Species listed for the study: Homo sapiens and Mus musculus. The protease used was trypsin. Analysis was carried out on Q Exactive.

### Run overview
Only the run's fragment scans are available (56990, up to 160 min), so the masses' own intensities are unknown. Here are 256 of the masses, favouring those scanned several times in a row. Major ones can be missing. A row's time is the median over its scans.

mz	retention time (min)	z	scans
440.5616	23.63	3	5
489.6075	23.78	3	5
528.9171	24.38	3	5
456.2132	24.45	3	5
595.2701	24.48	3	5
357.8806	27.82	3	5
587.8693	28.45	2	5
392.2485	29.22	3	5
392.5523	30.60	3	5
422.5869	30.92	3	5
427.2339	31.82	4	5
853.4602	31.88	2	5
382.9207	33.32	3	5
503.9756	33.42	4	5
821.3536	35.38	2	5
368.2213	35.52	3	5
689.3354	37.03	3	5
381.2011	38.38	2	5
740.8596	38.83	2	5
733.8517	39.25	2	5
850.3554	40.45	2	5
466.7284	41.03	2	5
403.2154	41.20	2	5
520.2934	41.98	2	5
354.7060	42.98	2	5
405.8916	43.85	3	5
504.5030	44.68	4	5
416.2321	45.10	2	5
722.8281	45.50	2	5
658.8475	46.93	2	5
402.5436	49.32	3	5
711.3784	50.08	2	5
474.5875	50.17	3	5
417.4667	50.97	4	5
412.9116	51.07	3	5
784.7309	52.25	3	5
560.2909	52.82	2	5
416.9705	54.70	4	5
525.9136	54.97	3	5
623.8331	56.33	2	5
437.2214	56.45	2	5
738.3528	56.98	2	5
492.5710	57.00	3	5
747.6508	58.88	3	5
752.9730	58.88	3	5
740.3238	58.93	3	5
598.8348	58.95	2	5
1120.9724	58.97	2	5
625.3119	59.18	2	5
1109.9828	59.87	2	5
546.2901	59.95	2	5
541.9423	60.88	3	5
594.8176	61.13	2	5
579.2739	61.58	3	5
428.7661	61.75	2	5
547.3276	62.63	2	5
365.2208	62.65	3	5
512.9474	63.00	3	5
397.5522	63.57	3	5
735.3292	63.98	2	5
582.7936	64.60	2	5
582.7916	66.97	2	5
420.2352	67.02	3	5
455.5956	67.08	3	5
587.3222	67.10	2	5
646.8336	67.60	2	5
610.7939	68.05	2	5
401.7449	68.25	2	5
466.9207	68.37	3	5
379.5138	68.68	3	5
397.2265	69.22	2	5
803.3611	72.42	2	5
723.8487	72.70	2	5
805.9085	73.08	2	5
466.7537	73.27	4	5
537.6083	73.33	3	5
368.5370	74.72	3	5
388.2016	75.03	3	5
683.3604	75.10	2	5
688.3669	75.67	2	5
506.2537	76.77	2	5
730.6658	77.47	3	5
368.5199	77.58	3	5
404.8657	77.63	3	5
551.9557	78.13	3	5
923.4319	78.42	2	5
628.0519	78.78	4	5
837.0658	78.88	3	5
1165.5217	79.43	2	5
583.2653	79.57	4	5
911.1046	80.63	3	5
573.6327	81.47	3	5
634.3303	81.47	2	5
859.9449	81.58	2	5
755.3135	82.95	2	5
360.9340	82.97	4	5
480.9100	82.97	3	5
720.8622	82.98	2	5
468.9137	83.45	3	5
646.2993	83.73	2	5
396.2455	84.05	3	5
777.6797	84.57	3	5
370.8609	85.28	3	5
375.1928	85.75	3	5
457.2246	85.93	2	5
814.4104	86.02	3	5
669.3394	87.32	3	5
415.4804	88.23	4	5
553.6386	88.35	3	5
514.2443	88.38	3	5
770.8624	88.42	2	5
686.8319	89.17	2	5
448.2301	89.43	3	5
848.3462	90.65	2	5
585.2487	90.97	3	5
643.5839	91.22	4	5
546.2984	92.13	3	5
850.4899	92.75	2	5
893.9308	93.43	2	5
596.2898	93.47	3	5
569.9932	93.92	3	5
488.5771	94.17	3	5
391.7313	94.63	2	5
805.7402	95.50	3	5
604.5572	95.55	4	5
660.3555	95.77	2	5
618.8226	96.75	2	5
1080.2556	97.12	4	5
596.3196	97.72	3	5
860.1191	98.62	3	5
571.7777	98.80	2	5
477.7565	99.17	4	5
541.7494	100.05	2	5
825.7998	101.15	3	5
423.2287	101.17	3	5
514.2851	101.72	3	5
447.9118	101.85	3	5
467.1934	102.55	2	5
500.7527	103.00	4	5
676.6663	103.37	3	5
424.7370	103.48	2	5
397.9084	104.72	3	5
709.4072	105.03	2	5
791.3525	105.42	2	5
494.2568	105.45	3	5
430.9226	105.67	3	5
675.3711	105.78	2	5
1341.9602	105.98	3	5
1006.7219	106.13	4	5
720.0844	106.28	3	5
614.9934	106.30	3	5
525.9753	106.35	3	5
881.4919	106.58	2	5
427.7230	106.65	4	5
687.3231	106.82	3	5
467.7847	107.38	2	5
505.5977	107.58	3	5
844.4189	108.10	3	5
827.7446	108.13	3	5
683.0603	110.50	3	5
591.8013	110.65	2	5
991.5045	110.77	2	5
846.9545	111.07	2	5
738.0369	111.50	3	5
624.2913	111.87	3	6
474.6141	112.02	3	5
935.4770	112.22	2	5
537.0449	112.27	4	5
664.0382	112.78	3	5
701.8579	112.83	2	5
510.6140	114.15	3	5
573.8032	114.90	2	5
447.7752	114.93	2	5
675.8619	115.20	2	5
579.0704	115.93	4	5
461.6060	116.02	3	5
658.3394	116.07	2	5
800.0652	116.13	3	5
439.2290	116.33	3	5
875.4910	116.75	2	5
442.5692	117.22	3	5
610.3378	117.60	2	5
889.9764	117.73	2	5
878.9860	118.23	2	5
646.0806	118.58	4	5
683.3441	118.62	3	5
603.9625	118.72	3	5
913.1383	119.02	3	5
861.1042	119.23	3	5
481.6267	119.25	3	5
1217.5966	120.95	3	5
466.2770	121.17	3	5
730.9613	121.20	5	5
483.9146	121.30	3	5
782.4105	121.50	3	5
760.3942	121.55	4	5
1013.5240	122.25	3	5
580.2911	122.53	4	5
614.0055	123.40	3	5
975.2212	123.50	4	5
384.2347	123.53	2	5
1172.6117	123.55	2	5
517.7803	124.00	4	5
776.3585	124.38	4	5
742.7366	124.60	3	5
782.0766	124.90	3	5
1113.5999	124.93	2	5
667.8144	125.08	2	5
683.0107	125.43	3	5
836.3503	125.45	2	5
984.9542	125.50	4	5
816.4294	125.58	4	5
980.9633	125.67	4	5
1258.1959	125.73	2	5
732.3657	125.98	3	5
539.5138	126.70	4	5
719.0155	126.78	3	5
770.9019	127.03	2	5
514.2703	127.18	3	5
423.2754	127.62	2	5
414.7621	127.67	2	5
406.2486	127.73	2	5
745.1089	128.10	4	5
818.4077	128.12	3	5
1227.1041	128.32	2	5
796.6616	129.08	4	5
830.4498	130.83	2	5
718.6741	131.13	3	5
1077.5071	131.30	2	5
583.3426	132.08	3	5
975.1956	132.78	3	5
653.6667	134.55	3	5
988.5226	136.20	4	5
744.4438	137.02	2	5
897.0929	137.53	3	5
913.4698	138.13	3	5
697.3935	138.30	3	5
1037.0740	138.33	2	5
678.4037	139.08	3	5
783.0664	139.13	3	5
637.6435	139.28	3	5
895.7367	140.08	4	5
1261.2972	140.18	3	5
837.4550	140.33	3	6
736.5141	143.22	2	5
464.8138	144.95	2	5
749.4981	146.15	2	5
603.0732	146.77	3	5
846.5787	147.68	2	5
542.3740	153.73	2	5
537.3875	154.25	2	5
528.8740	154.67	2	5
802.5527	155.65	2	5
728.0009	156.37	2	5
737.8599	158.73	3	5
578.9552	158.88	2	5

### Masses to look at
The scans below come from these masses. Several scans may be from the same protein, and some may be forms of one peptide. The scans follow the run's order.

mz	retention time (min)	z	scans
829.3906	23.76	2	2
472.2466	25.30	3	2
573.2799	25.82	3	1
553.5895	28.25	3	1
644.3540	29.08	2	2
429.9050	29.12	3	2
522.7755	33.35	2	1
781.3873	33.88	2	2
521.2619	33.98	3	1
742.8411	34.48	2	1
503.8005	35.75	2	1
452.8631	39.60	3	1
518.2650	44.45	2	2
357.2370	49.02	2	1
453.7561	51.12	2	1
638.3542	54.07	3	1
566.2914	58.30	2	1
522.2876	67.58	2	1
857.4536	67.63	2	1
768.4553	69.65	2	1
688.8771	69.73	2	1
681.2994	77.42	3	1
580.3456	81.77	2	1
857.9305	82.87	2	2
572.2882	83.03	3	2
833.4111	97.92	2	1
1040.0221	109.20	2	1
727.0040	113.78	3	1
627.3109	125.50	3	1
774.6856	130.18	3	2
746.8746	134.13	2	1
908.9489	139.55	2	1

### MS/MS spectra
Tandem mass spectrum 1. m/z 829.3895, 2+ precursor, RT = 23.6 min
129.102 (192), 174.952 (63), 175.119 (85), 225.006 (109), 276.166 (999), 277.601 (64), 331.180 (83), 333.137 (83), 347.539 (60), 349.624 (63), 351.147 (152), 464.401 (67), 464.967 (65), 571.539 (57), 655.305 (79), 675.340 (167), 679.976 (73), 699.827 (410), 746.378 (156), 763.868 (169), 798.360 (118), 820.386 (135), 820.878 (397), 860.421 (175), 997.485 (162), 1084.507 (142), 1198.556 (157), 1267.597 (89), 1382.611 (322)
Peaks accounted for:
ion	m/z
y1	175.119
y2	276.166
b3	331.180
y12-H2O++	655.305
y6	675.340
y13++	699.827
y7	746.378
y14++	763.868
b7	798.360
prec-H2O++	820.386
prec-NH3++	820.878
y8	860.421
y9	997.485
y10	1084.507
y11	1198.556
b12	1267.597
b13	1382.611
Best candidate: MKAENSHNAGQVDTR
Estimated confidence: 99%

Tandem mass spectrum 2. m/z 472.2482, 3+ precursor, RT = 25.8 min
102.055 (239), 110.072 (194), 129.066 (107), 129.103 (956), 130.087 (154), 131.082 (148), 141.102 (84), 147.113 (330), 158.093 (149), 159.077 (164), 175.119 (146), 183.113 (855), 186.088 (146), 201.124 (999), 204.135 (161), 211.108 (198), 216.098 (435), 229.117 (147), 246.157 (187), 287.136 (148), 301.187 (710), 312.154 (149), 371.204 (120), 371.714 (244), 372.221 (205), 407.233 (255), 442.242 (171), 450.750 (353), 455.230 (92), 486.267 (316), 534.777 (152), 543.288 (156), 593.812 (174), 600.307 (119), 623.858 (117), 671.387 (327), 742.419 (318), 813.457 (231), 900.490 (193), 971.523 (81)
Peaks accounted for:
ion	m/z
a1	102.055
internal-AG	129.066
y1-H2O	129.103
y1-NH3	130.087
internal-AS-CO	131.082
y1	147.113
internal-NA-CO	158.093
internal-AS	159.077
internal-NA	186.088
a2	201.124
y2	204.135
b2-H2O	211.108
internal-TN	216.098
b2	229.117
internal-TNA	287.136
y3	301.187
b3-H2O	312.154
internal-AGNK	371.204
y8++	371.714
y4	372.221
y9++	407.233
y10++	450.750
y11++	486.267
y12-NH3++	534.777
y12++	543.288
y13++	593.812
y7	671.387
y8	742.419
y9	813.457
y10	900.490
y11	971.523
Best candidate: EVTNASAAGNKAPGK
Estimated confidence: 99%

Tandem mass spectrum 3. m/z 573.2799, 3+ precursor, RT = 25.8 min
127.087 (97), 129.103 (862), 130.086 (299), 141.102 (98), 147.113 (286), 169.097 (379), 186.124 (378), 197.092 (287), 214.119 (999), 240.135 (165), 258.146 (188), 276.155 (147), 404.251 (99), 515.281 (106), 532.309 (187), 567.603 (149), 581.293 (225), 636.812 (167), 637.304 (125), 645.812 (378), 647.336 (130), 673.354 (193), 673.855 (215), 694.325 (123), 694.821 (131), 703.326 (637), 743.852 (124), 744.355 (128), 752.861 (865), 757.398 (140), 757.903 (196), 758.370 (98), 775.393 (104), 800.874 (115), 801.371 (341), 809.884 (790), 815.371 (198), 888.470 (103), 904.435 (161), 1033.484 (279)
Peaks accounted for:
ion	m/z
y1-H2O	129.103
y1-NH3	130.086
y1	147.113
a2	186.124
b2-NH3	197.092
b2	214.119
y2-H2O	258.146
y2	276.155
y3	404.251
y4-NH3	515.281
y4	532.309
prec-NH3+++	567.603
y9++	581.293
y10-H2O++	636.812
y10-NH3++	637.304
y10++	645.812
y5	647.336
y11-H2O++	694.325
y11-H2O++ isotope	694.821
y11++	703.326
y12-H2O++	743.852
y12-H2O++ isotope	744.355
y12++	752.861
y6-NH3	758.370
y6	775.393
y13-H2O++	800.874
y13-NH3++	801.371
y13++	809.884
y7	904.435
y8	1033.484
Best candidate: VNVDEKEEQDQKEK
Estimated confidence: 99%

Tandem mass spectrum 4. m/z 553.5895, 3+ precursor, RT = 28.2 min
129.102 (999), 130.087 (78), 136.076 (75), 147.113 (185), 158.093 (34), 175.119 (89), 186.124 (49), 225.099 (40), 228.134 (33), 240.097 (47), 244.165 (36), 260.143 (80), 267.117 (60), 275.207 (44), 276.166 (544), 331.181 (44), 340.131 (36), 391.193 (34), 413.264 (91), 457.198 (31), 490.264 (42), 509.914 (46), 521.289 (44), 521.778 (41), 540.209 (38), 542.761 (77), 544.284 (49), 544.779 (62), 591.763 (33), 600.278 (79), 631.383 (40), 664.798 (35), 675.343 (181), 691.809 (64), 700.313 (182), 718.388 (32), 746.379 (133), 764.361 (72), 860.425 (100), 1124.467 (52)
Against scan 1, this peptide measures about 0.98 Da heavier. Shared peaks include scan 1's b3, y1, y2, y6, y7 and y8. Moved by the same mass, divided by the ion's charge: scan 1's y13++ to 700.313, y14++ to 764.361.
Peaks accounted for:
ion	m/z
y1-NH3	158.093
y1	175.119
internal-SH	225.099
internal-QV	228.134
b2	260.143
y2	276.166
b3	331.181
y3	391.193
b8++	457.198
y4	490.264
y14+++	509.914
y10++	542.761
y11-NH3++	591.763
y11++	600.278
y12++	664.798
y6	675.343
y13-NH3++	691.809
y13++	700.313
y7	746.379
y14++	764.361
y8	860.425
Best candidate: MKAEN(deam)SHNAGQVDTR
Estimated confidence: 98%

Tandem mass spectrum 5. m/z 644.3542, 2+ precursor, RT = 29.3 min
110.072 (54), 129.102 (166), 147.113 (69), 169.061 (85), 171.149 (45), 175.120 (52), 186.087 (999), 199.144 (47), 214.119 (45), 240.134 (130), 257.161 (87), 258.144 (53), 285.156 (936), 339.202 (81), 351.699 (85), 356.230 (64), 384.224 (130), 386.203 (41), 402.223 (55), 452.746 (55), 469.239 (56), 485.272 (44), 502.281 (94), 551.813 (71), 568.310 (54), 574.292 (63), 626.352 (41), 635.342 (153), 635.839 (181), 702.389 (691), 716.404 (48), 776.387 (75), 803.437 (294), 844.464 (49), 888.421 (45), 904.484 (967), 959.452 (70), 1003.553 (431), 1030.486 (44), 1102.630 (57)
Peaks accounted for:
ion	m/z
y1-H2O	129.102
y1	147.113
b2-NH3	169.061
internal-VV-CO	171.149
b2	186.087
internal-VV	199.144
internal-NV	214.119
a3	257.161
b3	285.156
y6++	351.699
a4	356.230
b4	384.224
y7++	402.223
y8++	452.746
b5	485.272
y9++	502.281
y10++	551.813
b6-H2O	568.310
prec-NH3++	635.839
y6	702.389
y7	803.437
y8	904.484
y9	1003.553
y10	1102.630
Best candidate: ANVVTTPSTNRK
Estimated confidence: 99%

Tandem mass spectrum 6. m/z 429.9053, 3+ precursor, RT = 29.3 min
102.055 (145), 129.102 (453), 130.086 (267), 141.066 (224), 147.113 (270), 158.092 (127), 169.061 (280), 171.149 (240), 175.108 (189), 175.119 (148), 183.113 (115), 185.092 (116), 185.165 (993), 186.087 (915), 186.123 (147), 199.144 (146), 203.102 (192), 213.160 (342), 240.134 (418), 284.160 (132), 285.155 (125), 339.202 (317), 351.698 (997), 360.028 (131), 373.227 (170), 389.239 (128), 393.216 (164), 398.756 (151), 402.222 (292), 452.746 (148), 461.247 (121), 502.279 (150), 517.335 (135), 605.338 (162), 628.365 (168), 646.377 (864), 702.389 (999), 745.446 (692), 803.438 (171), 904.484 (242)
The same neutral mass as scan 5, in a different charge state and at about the same time. Shared peaks include scan 5's y1, y6, y6++, y7, y7++, y8, y8++ and y9++.
Peaks accounted for:
ion	m/z
y1-H2O	129.102
y1-NH3	130.086
y1	147.113
a2	158.092
b2-NH3	169.061
internal-VV-CO	171.149
internal-TT-CO	175.108
internal-PS	185.092
b2	186.087
internal-VV	199.144
internal-TT	203.102
b3	285.155
y6++	351.698
y7-H2O++	393.216
y7++	402.222
y8++	452.746
y9++	502.279
y5	605.338
y6	702.389
y7	803.438
y8	904.484
Best candidate: ANVVTTPSTNRK
Estimated confidence: 99%

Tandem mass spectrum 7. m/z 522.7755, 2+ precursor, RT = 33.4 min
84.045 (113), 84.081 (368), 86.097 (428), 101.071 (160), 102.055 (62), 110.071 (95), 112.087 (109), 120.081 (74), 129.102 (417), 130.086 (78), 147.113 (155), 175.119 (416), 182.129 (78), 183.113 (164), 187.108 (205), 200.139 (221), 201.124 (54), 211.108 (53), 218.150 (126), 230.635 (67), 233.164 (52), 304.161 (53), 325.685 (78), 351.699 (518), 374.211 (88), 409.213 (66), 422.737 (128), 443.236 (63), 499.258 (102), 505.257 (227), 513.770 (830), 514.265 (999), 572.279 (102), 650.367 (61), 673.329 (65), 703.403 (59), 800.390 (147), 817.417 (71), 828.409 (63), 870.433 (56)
Peaks accounted for:
ion	m/z
immonium E-H2O	84.045
immonium L/I	86.097
a1	101.071
immonium E	102.055
immonium R-NH3	112.087
y1	175.119
a2	200.139
b2-NH3	211.108
y2	304.161
y5++	351.699
y6++	409.213
y3-NH3	443.236
prec-H2O++	513.770
prec-NH3++	514.265
y4-NH3	572.279
y6-NH3	800.390
y6	817.417
b7	870.433
Best candidate: QVDLERER
Estimated confidence: 95%

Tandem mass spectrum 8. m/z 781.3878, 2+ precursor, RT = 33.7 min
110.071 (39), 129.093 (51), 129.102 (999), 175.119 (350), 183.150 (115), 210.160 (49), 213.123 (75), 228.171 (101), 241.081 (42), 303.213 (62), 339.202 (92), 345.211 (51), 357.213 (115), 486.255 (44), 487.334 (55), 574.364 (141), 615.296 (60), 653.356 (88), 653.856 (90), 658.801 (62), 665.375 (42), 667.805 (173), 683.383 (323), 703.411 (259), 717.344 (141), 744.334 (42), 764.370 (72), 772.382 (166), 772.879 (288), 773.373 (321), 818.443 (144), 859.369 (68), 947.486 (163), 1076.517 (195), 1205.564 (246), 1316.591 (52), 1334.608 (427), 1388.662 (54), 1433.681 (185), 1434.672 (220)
Peaks accounted for:
ion	m/z
y1	175.119
b2-H2O	210.160
b2	228.171
y2	303.213
b3-H2O	339.202
b3	357.213
b4	486.255
y4	487.334
y5	574.364
b5	615.296
y11-H2O++	658.801
y11++	667.805
y6	703.411
y12++	717.344
b6	744.334
prec-H2O++	772.382
prec-NH3++	772.879
prec-NH3++ isotope	773.373
y7	818.443
b7	859.369
y8	947.486
y9	1076.517
y10	1205.564
y11-H2O	1316.591
y11	1334.608
y12	1433.681
y12 isotope	1434.672
Best candidate: KVEEEEDESALKR
Estimated confidence: 99%

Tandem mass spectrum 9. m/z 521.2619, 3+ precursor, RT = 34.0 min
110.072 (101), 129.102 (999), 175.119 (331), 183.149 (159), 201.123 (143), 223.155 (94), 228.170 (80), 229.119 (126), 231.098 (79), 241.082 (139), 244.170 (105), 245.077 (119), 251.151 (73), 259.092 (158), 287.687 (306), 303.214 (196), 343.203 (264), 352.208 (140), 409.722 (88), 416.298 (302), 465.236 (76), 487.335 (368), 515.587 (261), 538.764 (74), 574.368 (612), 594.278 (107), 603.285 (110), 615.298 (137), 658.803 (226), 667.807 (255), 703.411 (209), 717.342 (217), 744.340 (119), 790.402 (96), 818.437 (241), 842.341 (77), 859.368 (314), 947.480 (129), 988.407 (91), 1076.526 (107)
The same neutral mass as scan 8, in a different charge state and at about the same time. Recurring here: scan 8's y4, y5, y6, y7, y8, y9, y11++ and y12++.
Peaks accounted for:
ion	m/z
y1	175.119
internal-VE-CO	201.123
b2	228.170
internal-VE	229.119
internal-EE-CO	231.098
internal-EE-H2O	241.082
y4++	244.170
internal-ED	245.077
internal-EE	259.092
y5++	287.687
y2	303.214
y6-H2O++	343.203
y6++	352.208
y7++	409.722
y3	416.298
y8-H2O++	465.236
y4	487.335
prec-NH3+++	515.587
y9++	538.764
y5	574.368
y10-H2O++	594.278
y10++	603.285
b5	615.298
y11-H2O++	658.803
y11++	667.807
y6	703.411
y12++	717.342
b6	744.340
y7	818.437
b7-NH3	842.341
b7	859.368
y8	947.480
b8	988.407
y9	1076.526
Best candidate: KVEEEEDESALKR
Estimated confidence: 99%

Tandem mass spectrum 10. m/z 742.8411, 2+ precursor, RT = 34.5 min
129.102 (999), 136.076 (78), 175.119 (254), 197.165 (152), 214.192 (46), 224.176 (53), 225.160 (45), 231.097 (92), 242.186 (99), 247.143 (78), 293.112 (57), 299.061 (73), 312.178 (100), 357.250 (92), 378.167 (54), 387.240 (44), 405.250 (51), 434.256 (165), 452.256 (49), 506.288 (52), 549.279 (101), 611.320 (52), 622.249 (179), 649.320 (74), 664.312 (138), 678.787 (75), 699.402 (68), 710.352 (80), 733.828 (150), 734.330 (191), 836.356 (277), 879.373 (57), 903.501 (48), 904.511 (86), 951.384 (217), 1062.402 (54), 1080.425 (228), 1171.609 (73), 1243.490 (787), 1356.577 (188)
Peaks accounted for:
ion	m/z
immonium Y	136.076
y1	175.119
a2	214.192
b2-H2O	224.176
b2-NH3	225.160
b2	242.186
internal-YE	293.112
b3-H2O	387.240
b3	405.250
y3	434.256
y4	549.279
y10++	622.249
b5	649.320
y5	664.312
y11++	678.787
prec-H2O++	733.828
prec-NH3++	734.330
y7	836.356
y8	951.384
y9	1080.425
y10	1243.490
y11	1356.577
Best candidate: KIYEDGDDDMKR
Estimated confidence: 99%

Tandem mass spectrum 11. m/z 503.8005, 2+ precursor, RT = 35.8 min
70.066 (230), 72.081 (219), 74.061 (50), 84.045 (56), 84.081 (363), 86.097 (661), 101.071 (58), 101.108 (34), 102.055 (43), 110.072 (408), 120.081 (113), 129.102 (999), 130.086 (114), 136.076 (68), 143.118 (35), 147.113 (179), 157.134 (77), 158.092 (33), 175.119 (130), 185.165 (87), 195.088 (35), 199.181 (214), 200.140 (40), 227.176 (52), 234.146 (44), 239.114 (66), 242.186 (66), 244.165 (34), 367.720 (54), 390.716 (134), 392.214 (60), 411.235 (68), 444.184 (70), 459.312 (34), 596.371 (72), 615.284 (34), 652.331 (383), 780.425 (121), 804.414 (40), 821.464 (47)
Peaks accounted for:
ion	m/z
immonium P	70.066
immonium T	74.061
immonium K-NH3	84.081
immonium L/I	86.097
immonium K	101.108
y1-H2O	129.102
y1-NH3	130.086
immonium Y	136.076
y1	147.113
a2	199.181
b2	227.176
y2	234.146
internal-LK	242.186
y7++	390.716
y4	392.214
y6	652.331
y7	780.425
Best candidate: LLKPYTGSK
Estimated confidence: 99%

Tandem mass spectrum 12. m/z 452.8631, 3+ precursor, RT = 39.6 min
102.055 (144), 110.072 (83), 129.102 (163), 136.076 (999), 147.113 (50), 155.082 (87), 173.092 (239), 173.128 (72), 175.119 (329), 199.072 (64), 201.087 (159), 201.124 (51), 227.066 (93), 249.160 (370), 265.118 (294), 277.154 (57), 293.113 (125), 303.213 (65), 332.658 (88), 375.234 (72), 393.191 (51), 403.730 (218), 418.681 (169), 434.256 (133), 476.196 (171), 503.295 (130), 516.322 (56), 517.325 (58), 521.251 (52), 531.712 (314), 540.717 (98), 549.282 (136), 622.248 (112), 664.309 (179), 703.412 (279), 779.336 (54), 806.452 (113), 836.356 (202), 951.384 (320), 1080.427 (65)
Compared with scan 10, the neutral mass is about 128.10 Da lighter. The peaks in common include scan 10's y1, y3, y4, y5, y7, y8, y9 and y10++. Shifted by that mass: that scan's b3 to 277.154 (b2 here).
Peaks accounted for:
ion	m/z
immonium E	102.055
immonium Y	136.076
y1	175.119
a2	249.160
internal-YE-CO	265.118
b2	277.154
internal-YE	293.113
y2	303.213
y5++	332.658
y7++	418.681
y3	434.256
y8++	476.196
y9-H2O++	531.712
y9++	540.717
y4	549.282
y10++	622.248
y5	664.309
y6	779.336
y7	836.356
y8	951.384
y9	1080.427
Best candidate: IYEDGDDDMKR
Estimated confidence: 99%

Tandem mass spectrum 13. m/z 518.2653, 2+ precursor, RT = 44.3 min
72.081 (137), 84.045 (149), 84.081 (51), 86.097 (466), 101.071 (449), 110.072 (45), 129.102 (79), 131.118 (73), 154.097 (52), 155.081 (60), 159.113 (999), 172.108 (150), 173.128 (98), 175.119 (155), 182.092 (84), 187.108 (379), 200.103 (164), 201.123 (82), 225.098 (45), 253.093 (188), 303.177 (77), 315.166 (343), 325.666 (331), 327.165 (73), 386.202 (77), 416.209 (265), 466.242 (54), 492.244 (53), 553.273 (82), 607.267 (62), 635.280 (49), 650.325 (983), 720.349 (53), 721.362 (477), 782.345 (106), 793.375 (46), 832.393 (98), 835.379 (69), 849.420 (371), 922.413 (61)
Peaks accounted for:
ion	m/z
immonium V	72.081
immonium E-H2O	84.045
immonium K-NH3	84.081
immonium Q	101.071
a2	159.113
internal-QA-CO	172.108
y1	175.119
b2	187.108
internal-QA	200.103
b3	315.166
y5++	325.666
b4	386.202
y7-H2O++	416.209
y5	650.325
y6	721.362
y7-NH3	832.393
y7	849.420
Best candidate: SVQAAM(ox)EKR
Estimated confidence: 95%
Likely interfering peptide: LSDLDSETR [z=2] - b2 201.123, y5 607.267, y6 720.349, y7 835.379, y8 922.413

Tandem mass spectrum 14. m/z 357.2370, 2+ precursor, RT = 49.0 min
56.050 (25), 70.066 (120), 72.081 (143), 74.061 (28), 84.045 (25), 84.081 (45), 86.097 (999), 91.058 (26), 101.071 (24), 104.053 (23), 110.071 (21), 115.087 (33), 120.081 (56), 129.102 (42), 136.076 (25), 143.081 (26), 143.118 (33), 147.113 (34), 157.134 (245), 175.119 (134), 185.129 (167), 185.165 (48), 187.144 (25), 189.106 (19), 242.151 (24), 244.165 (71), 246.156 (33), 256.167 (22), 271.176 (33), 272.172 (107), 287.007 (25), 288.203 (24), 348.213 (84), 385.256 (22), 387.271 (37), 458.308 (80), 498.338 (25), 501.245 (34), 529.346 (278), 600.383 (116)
Peaks accounted for:
ion	m/z
immonium V	72.081
immonium L/I	86.097
internal-AA-CO	115.087
internal-AA	143.081
a2	157.134
y1	175.119
b2	185.129
internal-AAV	242.151
b3	256.167
y2-NH3	271.176
y2	288.203
y3	387.271
y4	458.308
y5	529.346
y6	600.383
Best candidate: LAAAVLR
Estimated confidence: 98%

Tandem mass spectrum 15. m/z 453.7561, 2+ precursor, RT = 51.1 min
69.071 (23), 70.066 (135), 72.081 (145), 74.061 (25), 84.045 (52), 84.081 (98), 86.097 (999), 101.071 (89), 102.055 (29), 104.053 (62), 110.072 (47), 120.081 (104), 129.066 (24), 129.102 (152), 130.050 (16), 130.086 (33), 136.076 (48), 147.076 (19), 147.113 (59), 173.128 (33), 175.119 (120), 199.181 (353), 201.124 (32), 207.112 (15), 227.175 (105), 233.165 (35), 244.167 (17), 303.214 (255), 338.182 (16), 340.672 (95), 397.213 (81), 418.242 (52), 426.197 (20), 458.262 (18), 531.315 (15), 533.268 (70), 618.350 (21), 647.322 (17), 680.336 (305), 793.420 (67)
Peaks accounted for:
ion	m/z
immonium K-NH3	84.081
immonium L/I	86.097
immonium F	120.081
y1	175.119
a2	199.181
b2	227.175
y2	303.214
y5++	340.672
y6++	397.213
y3	418.242
y4	533.268
y5	680.336
y6	793.420
Best candidate: ILFDDKR
Estimated confidence: 99%

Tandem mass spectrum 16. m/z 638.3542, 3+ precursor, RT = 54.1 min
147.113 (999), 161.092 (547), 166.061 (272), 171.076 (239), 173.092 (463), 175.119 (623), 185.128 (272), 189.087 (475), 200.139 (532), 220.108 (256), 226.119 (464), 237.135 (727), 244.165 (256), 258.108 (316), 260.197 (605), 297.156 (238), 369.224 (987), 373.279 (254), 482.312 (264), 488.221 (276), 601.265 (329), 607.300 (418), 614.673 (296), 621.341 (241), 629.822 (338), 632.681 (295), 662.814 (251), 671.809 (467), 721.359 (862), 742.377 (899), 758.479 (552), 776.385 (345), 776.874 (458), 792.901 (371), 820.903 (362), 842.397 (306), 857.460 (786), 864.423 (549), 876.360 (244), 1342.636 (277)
Peaks accounted for:
ion	m/z
y1	147.113
b2	200.139
y2	260.197
b3-H2O	297.156
y3	373.279
y17+++	614.673
prec-NH3+++	632.681
y7	758.479
b8	842.397
y16++	857.460
Best candidate: AKDQQAAEANKNASILLK
Estimated confidence: 90%

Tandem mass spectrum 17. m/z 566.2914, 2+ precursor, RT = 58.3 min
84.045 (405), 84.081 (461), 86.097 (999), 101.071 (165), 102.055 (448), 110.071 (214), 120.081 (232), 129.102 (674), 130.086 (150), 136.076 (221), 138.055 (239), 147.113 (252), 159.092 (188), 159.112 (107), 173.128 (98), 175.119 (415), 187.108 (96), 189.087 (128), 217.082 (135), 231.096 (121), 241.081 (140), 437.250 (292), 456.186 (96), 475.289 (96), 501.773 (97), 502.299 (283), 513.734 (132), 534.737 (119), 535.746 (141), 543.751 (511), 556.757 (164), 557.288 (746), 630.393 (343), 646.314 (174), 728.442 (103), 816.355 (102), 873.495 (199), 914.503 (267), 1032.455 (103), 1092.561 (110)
Peaks accounted for:
ion	m/z
immonium E-H2O	84.045
immonium K-NH3	84.081
a1	102.055
immonium W	159.092
y1	175.119
a2	231.096
b2-H2O	241.081
y7++	437.250
y8++	501.773
y4	502.299
prec-H2O++	557.288
y5	630.393
y7	873.495
Best candidate: EEGWKEVVR
Estimated confidence: 99%

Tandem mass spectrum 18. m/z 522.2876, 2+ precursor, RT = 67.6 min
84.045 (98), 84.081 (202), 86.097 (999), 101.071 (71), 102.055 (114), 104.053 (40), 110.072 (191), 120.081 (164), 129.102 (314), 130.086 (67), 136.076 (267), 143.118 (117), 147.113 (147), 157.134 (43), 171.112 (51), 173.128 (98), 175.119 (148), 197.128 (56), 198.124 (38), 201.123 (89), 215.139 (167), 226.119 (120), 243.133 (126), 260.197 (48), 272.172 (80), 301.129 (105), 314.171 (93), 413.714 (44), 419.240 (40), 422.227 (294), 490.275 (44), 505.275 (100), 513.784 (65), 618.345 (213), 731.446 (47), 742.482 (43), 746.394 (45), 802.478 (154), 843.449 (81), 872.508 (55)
Peaks accounted for:
ion	m/z
immonium Q-NH3	84.045
immonium L/I	86.097
immonium Q	101.071
immonium F	120.081
a2	173.128
y1	175.119
internal-PQ-CO	198.124
b2	201.123
internal-PQ	226.119
y2	272.172
y7-NH3++	413.714
y3	419.240
y7++	422.227
y4	490.275
y6	746.394
y7	843.449
Best candidate: LSPQQAFPR
Estimated confidence: 99%

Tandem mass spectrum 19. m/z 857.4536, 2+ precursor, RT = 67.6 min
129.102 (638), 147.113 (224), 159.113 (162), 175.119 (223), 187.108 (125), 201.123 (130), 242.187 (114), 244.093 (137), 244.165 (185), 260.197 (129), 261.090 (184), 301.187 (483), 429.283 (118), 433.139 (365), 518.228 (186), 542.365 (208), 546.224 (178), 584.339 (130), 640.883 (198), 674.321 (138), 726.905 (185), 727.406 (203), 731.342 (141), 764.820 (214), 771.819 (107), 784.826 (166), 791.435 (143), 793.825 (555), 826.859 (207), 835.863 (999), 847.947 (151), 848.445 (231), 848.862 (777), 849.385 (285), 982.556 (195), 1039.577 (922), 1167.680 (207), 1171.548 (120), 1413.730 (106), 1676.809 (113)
Peaks accounted for:
ion	m/z
y1-H2O	129.102
y1	147.113
y2-H2O	242.187
b2	244.093
y2	260.197
y14-H2O++	726.905
y14-NH3++	727.406
y15-NH3++	791.435
prec-H2O++	848.445
Best candidate: DQQAAEANKNASILLK
Estimated confidence: 60%
Also possible: other (confidence 40%)

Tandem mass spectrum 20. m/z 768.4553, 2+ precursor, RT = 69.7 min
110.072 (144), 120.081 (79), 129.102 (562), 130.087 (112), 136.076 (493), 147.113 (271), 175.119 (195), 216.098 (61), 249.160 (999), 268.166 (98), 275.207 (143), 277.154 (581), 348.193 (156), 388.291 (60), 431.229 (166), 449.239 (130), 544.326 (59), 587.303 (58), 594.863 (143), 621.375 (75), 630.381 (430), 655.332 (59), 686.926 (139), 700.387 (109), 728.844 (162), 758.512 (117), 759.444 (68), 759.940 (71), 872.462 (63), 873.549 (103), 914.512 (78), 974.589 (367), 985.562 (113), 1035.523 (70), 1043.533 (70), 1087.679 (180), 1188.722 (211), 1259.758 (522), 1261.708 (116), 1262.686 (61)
Peaks accounted for:
ion	m/z
y1-H2O	129.102
y1-NH3	130.087
immonium Y	136.076
y1	147.113
a2	249.160
y2	275.207
b2	277.154
b3	348.193
y3	388.291
b4-H2O	431.229
b4	449.239
y10++	594.863
y11-H2O++	621.375
y11++	630.381
y12++	686.926
y6	758.512
prec-H2O++	759.444
prec-NH3++	759.940
y7	873.549
y8	974.589
y9	1087.679
y10	1188.722
y11	1259.758
b11	1261.708
Best candidate: YIATITDKELLKK
Estimated confidence: 99%

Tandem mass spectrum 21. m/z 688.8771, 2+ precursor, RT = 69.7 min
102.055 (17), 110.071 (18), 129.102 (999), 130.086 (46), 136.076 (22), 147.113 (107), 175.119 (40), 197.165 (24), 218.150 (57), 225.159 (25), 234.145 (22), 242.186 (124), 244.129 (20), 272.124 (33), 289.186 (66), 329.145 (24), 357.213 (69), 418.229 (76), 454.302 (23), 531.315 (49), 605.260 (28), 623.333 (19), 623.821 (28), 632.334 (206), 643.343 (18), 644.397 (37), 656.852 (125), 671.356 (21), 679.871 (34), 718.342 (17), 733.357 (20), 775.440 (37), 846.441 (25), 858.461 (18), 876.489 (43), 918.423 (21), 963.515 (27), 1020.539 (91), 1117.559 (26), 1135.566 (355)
Peaks accounted for:
ion	m/z
immonium E	102.055
y1-H2O	129.102
y1-NH3	130.086
y1	147.113
y2	218.150
b2-NH3	225.159
b2	242.186
internal-KD	244.129
internal-EAA	272.124
y3	289.186
b3	357.213
y4	418.229
y5	531.315
y12-H2O++	623.333
y12-NH3++	623.821
y12++	632.334
y6	644.397
prec-H2O++	679.871
b7	733.357
y7	775.440
b8	846.441
y8	876.489
y9	963.515
y10	1020.539
y11-H2O	1117.559
y11	1135.566
Best candidate: LKDGSTMLIEAAK
Estimated confidence: 99%

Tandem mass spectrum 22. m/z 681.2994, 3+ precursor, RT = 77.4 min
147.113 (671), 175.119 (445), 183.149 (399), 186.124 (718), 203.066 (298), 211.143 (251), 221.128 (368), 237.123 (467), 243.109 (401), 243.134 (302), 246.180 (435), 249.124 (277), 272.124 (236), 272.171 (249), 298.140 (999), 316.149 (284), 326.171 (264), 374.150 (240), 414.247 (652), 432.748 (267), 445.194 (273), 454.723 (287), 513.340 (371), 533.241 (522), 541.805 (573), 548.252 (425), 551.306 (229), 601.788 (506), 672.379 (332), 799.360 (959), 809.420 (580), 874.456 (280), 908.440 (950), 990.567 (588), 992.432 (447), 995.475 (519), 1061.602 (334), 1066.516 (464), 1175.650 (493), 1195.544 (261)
Peaks accounted for:
ion	m/z
y1	175.119
b2	203.066
internal-PSS	272.124
b3-H2O	298.140
b3	316.149
y4	414.247
b4	445.194
y8++	454.723
y5	551.306
y15++	799.360
y8	908.440
y9	995.475
y10	1066.516
y11	1195.544
Best candidate: DSLEPSSMEASPEMHPAAR
Estimated confidence: 90%

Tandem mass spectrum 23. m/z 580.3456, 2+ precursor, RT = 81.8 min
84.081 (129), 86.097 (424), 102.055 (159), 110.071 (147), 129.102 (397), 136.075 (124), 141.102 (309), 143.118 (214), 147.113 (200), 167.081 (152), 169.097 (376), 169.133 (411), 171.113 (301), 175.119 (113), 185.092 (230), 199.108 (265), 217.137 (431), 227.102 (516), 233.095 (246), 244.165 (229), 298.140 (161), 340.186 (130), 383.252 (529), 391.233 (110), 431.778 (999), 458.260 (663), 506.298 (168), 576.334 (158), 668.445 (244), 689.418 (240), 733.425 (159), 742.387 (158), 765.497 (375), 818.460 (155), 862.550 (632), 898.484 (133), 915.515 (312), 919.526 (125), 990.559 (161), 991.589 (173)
Peaks accounted for:
ion	m/z
immonium L/I	86.097
immonium E	102.055
a2	141.102
b2	169.097
y1	175.119
b3	298.140
y7++	383.252
y8++	431.778
y6	668.445
y7	765.497
y8	862.550
y9	991.589
Best candidate: APEPPPALIVR
Estimated confidence: 99%
Likely interfering peptide: LMPEIVATASK [z=2] - y1 147.113, y6 576.334, y7 689.418, y8 818.460, y9 915.515

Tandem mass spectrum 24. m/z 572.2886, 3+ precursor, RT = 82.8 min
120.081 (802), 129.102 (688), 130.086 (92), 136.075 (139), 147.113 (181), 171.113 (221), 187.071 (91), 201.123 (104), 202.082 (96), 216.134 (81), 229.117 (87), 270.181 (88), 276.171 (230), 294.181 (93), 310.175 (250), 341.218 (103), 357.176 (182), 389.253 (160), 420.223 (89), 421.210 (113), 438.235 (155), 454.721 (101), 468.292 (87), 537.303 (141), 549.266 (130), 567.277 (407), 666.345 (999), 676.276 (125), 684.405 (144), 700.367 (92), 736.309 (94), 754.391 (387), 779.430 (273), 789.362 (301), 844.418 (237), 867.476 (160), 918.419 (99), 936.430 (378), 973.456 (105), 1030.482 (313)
Peaks accounted for:
ion	m/z
immonium F	120.081
y1-H2O	129.102
y1-NH3	130.086
immonium Y	136.075
y1	147.113
b2	201.123
internal-SK	216.134
internal-VE	229.117
y2	310.175
internal-VEQ	357.176
y3-H2O	420.223
y3-NH3	421.210
y3	438.235
y4-H2O	549.266
y4	567.277
y5	666.345
y6	779.430
b7	789.362
b8-H2O	918.419
b8	936.430
Best candidate: ISKESEDFIVEQYK
Estimated confidence: 99%

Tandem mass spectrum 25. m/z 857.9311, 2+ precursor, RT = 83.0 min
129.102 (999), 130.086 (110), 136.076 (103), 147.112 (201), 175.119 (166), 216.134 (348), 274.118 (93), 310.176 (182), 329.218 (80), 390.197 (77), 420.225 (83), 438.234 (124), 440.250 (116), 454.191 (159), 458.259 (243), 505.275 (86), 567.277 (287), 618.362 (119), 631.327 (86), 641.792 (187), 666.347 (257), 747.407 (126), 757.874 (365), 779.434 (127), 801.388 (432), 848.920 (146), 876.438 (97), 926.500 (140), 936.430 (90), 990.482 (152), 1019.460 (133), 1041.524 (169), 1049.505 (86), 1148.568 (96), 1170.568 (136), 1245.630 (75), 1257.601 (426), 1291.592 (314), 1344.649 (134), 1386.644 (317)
Same neutral mass as scan 24, in a different charge state and at about the same time. The peaks in common include scan 24's b8, y1, y2, y3, y4, y5 and y6.
Peaks accounted for:
ion	m/z
y1-H2O	129.102
y1-NH3	130.086
immonium Y	136.076
y1	147.112
internal-SK	216.134
y2	310.176
b3	329.218
y3-H2O	420.225
y3	438.234
b4-H2O	440.250
b4	458.259
y4	567.277
y5	666.347
y12++	757.874
y6	779.434
y13++	801.388
prec-H2O++	848.920
y7	926.500
b8	936.430
y8	1041.524
b9	1049.505
b10	1148.568
y9	1170.568
y10	1257.601
y11	1386.644
Best candidate: ISKESEDFIVEQYK
Estimated confidence: 99%

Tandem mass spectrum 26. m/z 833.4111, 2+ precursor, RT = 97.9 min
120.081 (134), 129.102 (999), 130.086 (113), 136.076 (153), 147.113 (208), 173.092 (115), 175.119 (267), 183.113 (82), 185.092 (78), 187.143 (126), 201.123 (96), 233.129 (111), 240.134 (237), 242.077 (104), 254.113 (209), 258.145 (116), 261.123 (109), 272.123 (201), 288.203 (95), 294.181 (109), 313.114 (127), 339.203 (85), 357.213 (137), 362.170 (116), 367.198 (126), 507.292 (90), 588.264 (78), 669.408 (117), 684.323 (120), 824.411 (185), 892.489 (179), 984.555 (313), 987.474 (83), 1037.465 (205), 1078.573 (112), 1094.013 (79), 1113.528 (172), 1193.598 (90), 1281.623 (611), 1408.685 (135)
Peaks accounted for:
ion	m/z
immonium F	120.081
y1-H2O	129.102
y1-NH3	130.086
y1	147.113
b2-H2O	240.134
b2	258.145
y2	294.181
y5	507.292
b5	588.264
prec-H2O++	824.411
y10	892.489
y11	1078.573
y12	1193.598
y14	1408.685
Best candidate: EKSQDWGSAGLGGVFK
Estimated confidence: 90%

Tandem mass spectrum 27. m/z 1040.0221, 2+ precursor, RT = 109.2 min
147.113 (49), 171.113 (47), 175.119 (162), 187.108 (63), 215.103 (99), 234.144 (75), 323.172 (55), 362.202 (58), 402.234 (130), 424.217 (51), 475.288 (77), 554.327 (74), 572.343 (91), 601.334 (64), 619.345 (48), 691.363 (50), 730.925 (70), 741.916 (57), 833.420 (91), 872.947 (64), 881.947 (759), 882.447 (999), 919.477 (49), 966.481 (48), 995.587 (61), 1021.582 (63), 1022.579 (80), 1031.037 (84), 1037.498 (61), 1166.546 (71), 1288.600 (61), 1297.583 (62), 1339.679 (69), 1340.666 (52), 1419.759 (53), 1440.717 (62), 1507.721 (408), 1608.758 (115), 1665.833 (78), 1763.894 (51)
Peaks accounted for:
ion	m/z
y1	175.119
b6-H2O	554.327
b6	572.343
prec-H2O++	1031.037
y11	1037.498
y12	1166.546
y13	1297.583
y15	1507.721
y16	1608.758
Best candidate: AKTGLTPLMEAASGGYAEVGR
Estimated confidence: 90%
Likely interfering peptide: DVTPPQTSGYIEVTDLQSK [z=2] - y1 147.113, b2 215.103, y2 234.144, y3 362.202, y4 475.288, y6 691.363, y8 919.477, b12 1288.600, y12 1339.679, y13 1440.717, y15 1665.833

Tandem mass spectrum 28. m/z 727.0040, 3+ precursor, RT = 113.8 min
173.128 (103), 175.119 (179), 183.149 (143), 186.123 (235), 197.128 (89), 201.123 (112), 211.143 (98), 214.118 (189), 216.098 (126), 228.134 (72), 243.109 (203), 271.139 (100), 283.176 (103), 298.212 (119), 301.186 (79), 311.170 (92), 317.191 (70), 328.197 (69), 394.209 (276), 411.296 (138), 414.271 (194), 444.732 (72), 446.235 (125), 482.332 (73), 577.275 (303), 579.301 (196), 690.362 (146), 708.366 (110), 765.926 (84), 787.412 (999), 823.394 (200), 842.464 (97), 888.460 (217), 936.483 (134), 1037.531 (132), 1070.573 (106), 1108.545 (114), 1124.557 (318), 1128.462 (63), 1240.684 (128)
Peaks accounted for:
ion	m/z
y1	175.119
internal-PL-CO	183.149
internal-VN-CO	186.123
internal-PL	211.143
internal-VN	214.118
internal-NL	228.134
b3	243.109
y3	317.191
y7++	394.209
y8++	444.732
y4	446.235
y5	577.275
y6	690.362
y7	787.412
y8	888.460
y10	1108.545
Best candidate: GANLEEVNDEGYTPLMEAAR
Estimated confidence: 99%

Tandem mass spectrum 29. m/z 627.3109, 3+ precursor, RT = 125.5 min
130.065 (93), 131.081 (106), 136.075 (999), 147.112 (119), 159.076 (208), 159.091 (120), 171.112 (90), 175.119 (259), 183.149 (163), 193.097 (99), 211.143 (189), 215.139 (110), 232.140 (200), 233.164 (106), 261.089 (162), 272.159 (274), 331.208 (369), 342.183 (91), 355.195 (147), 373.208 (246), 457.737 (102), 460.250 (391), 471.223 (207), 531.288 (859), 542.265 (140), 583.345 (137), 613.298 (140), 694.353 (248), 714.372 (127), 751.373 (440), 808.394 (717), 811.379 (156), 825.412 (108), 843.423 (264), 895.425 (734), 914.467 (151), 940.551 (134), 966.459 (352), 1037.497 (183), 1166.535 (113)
Against scan 27, the neutral mass is about 199.12 Da lighter. Shared peaks include scan 27's y1, y11 and y12.
Peaks accounted for:
ion	m/z
a2	131.081
immonium Y	136.075
b2	159.076
internal-GL	171.112
y1	175.119
internal-PL-CO	183.149
internal-PL	211.143
internal-LT	215.139
y2	232.140
internal-ME	261.089
b3	272.159
y3	331.208
internal-PLM	342.183
b4-H2O	355.195
b4	373.208
y4	460.250
internal-PLME	471.223
y5	531.288
internal-PLMEA	542.265
b6	583.345
internal-PLMEAA	613.298
y6	694.353
y7	751.373
y8	808.394
b8-H2O	825.412
b8	843.423
y9	895.425
b9	914.467
y10	966.459
y11	1037.497
y12	1166.535
Best candidate: TGLTPLMEAASGGYAEVGR
Estimated confidence: 99%

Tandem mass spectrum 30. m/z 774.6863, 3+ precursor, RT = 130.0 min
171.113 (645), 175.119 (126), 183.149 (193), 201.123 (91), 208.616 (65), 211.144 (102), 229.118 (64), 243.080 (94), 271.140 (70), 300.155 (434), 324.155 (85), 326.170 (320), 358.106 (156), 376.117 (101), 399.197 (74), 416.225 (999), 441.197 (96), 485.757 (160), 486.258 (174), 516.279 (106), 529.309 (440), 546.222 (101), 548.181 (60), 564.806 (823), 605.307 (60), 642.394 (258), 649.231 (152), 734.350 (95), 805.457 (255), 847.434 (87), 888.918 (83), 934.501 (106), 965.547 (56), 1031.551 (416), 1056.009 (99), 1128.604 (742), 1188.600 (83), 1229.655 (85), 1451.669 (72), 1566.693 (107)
Peaks accounted for: nothing assigned
Best candidate: not identified

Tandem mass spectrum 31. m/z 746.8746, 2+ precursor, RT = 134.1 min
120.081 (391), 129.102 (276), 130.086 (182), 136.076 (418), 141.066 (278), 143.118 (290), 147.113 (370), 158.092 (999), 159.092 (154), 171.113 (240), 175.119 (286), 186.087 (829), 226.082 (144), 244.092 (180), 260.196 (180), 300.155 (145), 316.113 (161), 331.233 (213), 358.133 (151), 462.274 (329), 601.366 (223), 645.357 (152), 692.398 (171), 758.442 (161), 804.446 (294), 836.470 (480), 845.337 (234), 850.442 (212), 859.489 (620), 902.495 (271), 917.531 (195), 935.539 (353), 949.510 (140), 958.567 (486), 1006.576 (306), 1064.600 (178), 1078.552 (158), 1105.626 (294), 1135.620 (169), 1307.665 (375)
Peaks accounted for:
ion	m/z
immonium F	120.081
y1-H2O	129.102
y1-NH3	130.086
internal-AV-CO	143.118
y1	147.113
a2	158.092
internal-AV	171.113
b2	186.087
b3-NH3	226.082
internal-AGD	244.092
y2	260.196
internal-EAV	300.155
internal-DEA	316.113
y3	331.233
b4	358.133
y4	462.274
y7	836.470
y8	935.539
y9	1006.576
y10	1135.620
y12	1307.665
Best candidate: NAGDEAVNFIMAIK
Estimated confidence: 99%

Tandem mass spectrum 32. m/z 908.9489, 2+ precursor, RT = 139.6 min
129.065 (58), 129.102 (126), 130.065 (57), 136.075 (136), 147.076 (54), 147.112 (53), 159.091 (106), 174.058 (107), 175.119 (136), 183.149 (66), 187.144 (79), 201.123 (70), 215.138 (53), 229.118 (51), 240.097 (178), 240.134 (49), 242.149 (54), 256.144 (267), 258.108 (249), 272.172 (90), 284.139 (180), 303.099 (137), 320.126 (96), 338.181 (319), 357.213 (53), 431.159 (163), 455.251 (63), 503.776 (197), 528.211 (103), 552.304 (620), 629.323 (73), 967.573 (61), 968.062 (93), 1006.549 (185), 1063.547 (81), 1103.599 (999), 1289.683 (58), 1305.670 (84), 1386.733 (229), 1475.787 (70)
Peaks accounted for:
ion	m/z
immonium W	159.091
b1	174.058
y1	175.119
internal-SL	201.123
internal-EQ-H2O	240.097
internal-PW-CO	256.144
internal-EQ	258.108
y2	272.172
internal-PW	284.139
b2	303.099
b3	431.159
y8++	455.251
y9++	503.776
b4	528.211
y10++	552.304
y9	1006.549
y10	1103.599
y11	1289.683
y12	1386.733
Best candidate: (ac)-MEQPWPPPGPWSLPR
Estimated confidence: 99%

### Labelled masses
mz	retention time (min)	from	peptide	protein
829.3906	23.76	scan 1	MKAENSHNAGQVDTR	ANKHD1
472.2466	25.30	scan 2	EVTNASAAGNKAPGK	POLD3
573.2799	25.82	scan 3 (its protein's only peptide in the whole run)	VNVDEKEEQDQKEK	NBEAL1 (rests on one peptide)
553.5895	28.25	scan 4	MKAEN(deam)SHNAGQVDTR	ANKHD1
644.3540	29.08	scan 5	ANVVTTPSTNRK	ANKHD1
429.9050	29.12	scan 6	ANVVTTPSTNRK	ANKHD1
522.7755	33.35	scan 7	QVDLERER	PPL
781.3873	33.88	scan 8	KVEEEEDESALKR	MCM6
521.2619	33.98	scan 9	KVEEEEDESALKR	MCM6
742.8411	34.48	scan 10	KIYEDGDDDMKR	CACYBP
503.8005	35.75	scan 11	LLKPYTGSK	MSH6
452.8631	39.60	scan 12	IYEDGDDDMKR	CACYBP
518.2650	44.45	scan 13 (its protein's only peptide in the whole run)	SVQAAM(ox)EKR	Ech1 (rests on one peptide)
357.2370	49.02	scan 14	LAAAVLR	ANKHD1
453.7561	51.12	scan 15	ILFDDKR	YTHDC2
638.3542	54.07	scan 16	AKDQQAAEANKNASILLK	ANKHD1
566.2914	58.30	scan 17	EEGWKEVVR	ANKHD1 (or a close relative)
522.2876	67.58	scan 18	LSPQQAFPR	BEGAIN
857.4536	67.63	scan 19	DQQAAEANKNASILLK (uncertain)	ANKHD1, if the peptide is right
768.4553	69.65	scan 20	YIATITDKELLKK	ANKHD1
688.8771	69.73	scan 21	LKDGSTMLIEAAK	ANKHD1 (or a close relative)
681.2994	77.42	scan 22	DSLEPSSMEASPEMHPAAR	BEGAIN
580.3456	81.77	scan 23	APEPPPALIVR	YTHDC2
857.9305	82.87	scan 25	ISKESEDFIVEQYK	MCM6
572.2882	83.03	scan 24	ISKESEDFIVEQYK	MCM6
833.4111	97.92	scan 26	EKSQDWGSAGLGGVFK	YTHDC2
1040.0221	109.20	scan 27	AKTGLTPLMEAASGGYAEVGR	ANKHD1 (or a close relative)
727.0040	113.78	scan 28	GANLEEVNDEGYTPLMEAAR	ANKHD1
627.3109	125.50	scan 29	TGLTPLMEAASGGYAEVGR	ANKHD1 (or a close relative)
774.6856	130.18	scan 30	unlabelled	-
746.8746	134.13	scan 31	NAGDEAVNFIMAIK	CYP24A1
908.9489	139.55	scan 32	(ac)-MEQPWPPPGPWSLPR	CDC37L1

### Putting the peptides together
- Scans 1, 4, 5, 6, 14, 16, 17, 20, 21, 27, 28 and 29: 10 peptides of Ankyrin repeat and KH domain-containing protein 1 (ANKHD1, Q8IWZ3). These scans cover residues 79-85, 193-207, 461-480, 665-677, 1254-1274, 1393-1405, 1416-1433, 1533-1544 and 1687-1695 of its 2542 residues. 4 of the peptides could also come from a close relative. Scan 19 may belong here too.
- Scans 8, 9, 24 and 25: 2 peptides of DNA replication licensing factor MCM6 (MCM6, Q14566). These scans cover residues 586-599 and 733-745 of its 821 residues.
- Scans 10 and 12: 2 peptides of Calcyclin-binding protein (CACYBP, Q9HB71). These scans cover residues 197-208 of its 228 residues.
- Scans 15, 23 and 26: 3 peptides of 3'-5' RNA helicase YTHDC2 (YTHDC2, Q9H6S0). These scans cover residues 642-648, 797-807 and 1355-1370 of its 1430 residues.
- Scans 18 and 22: 2 peptides of Brain-enriched guanylate kinase-associated protein (BEGAIN, Q9BUH8). These scans cover residues 543-570 of its 593 residues.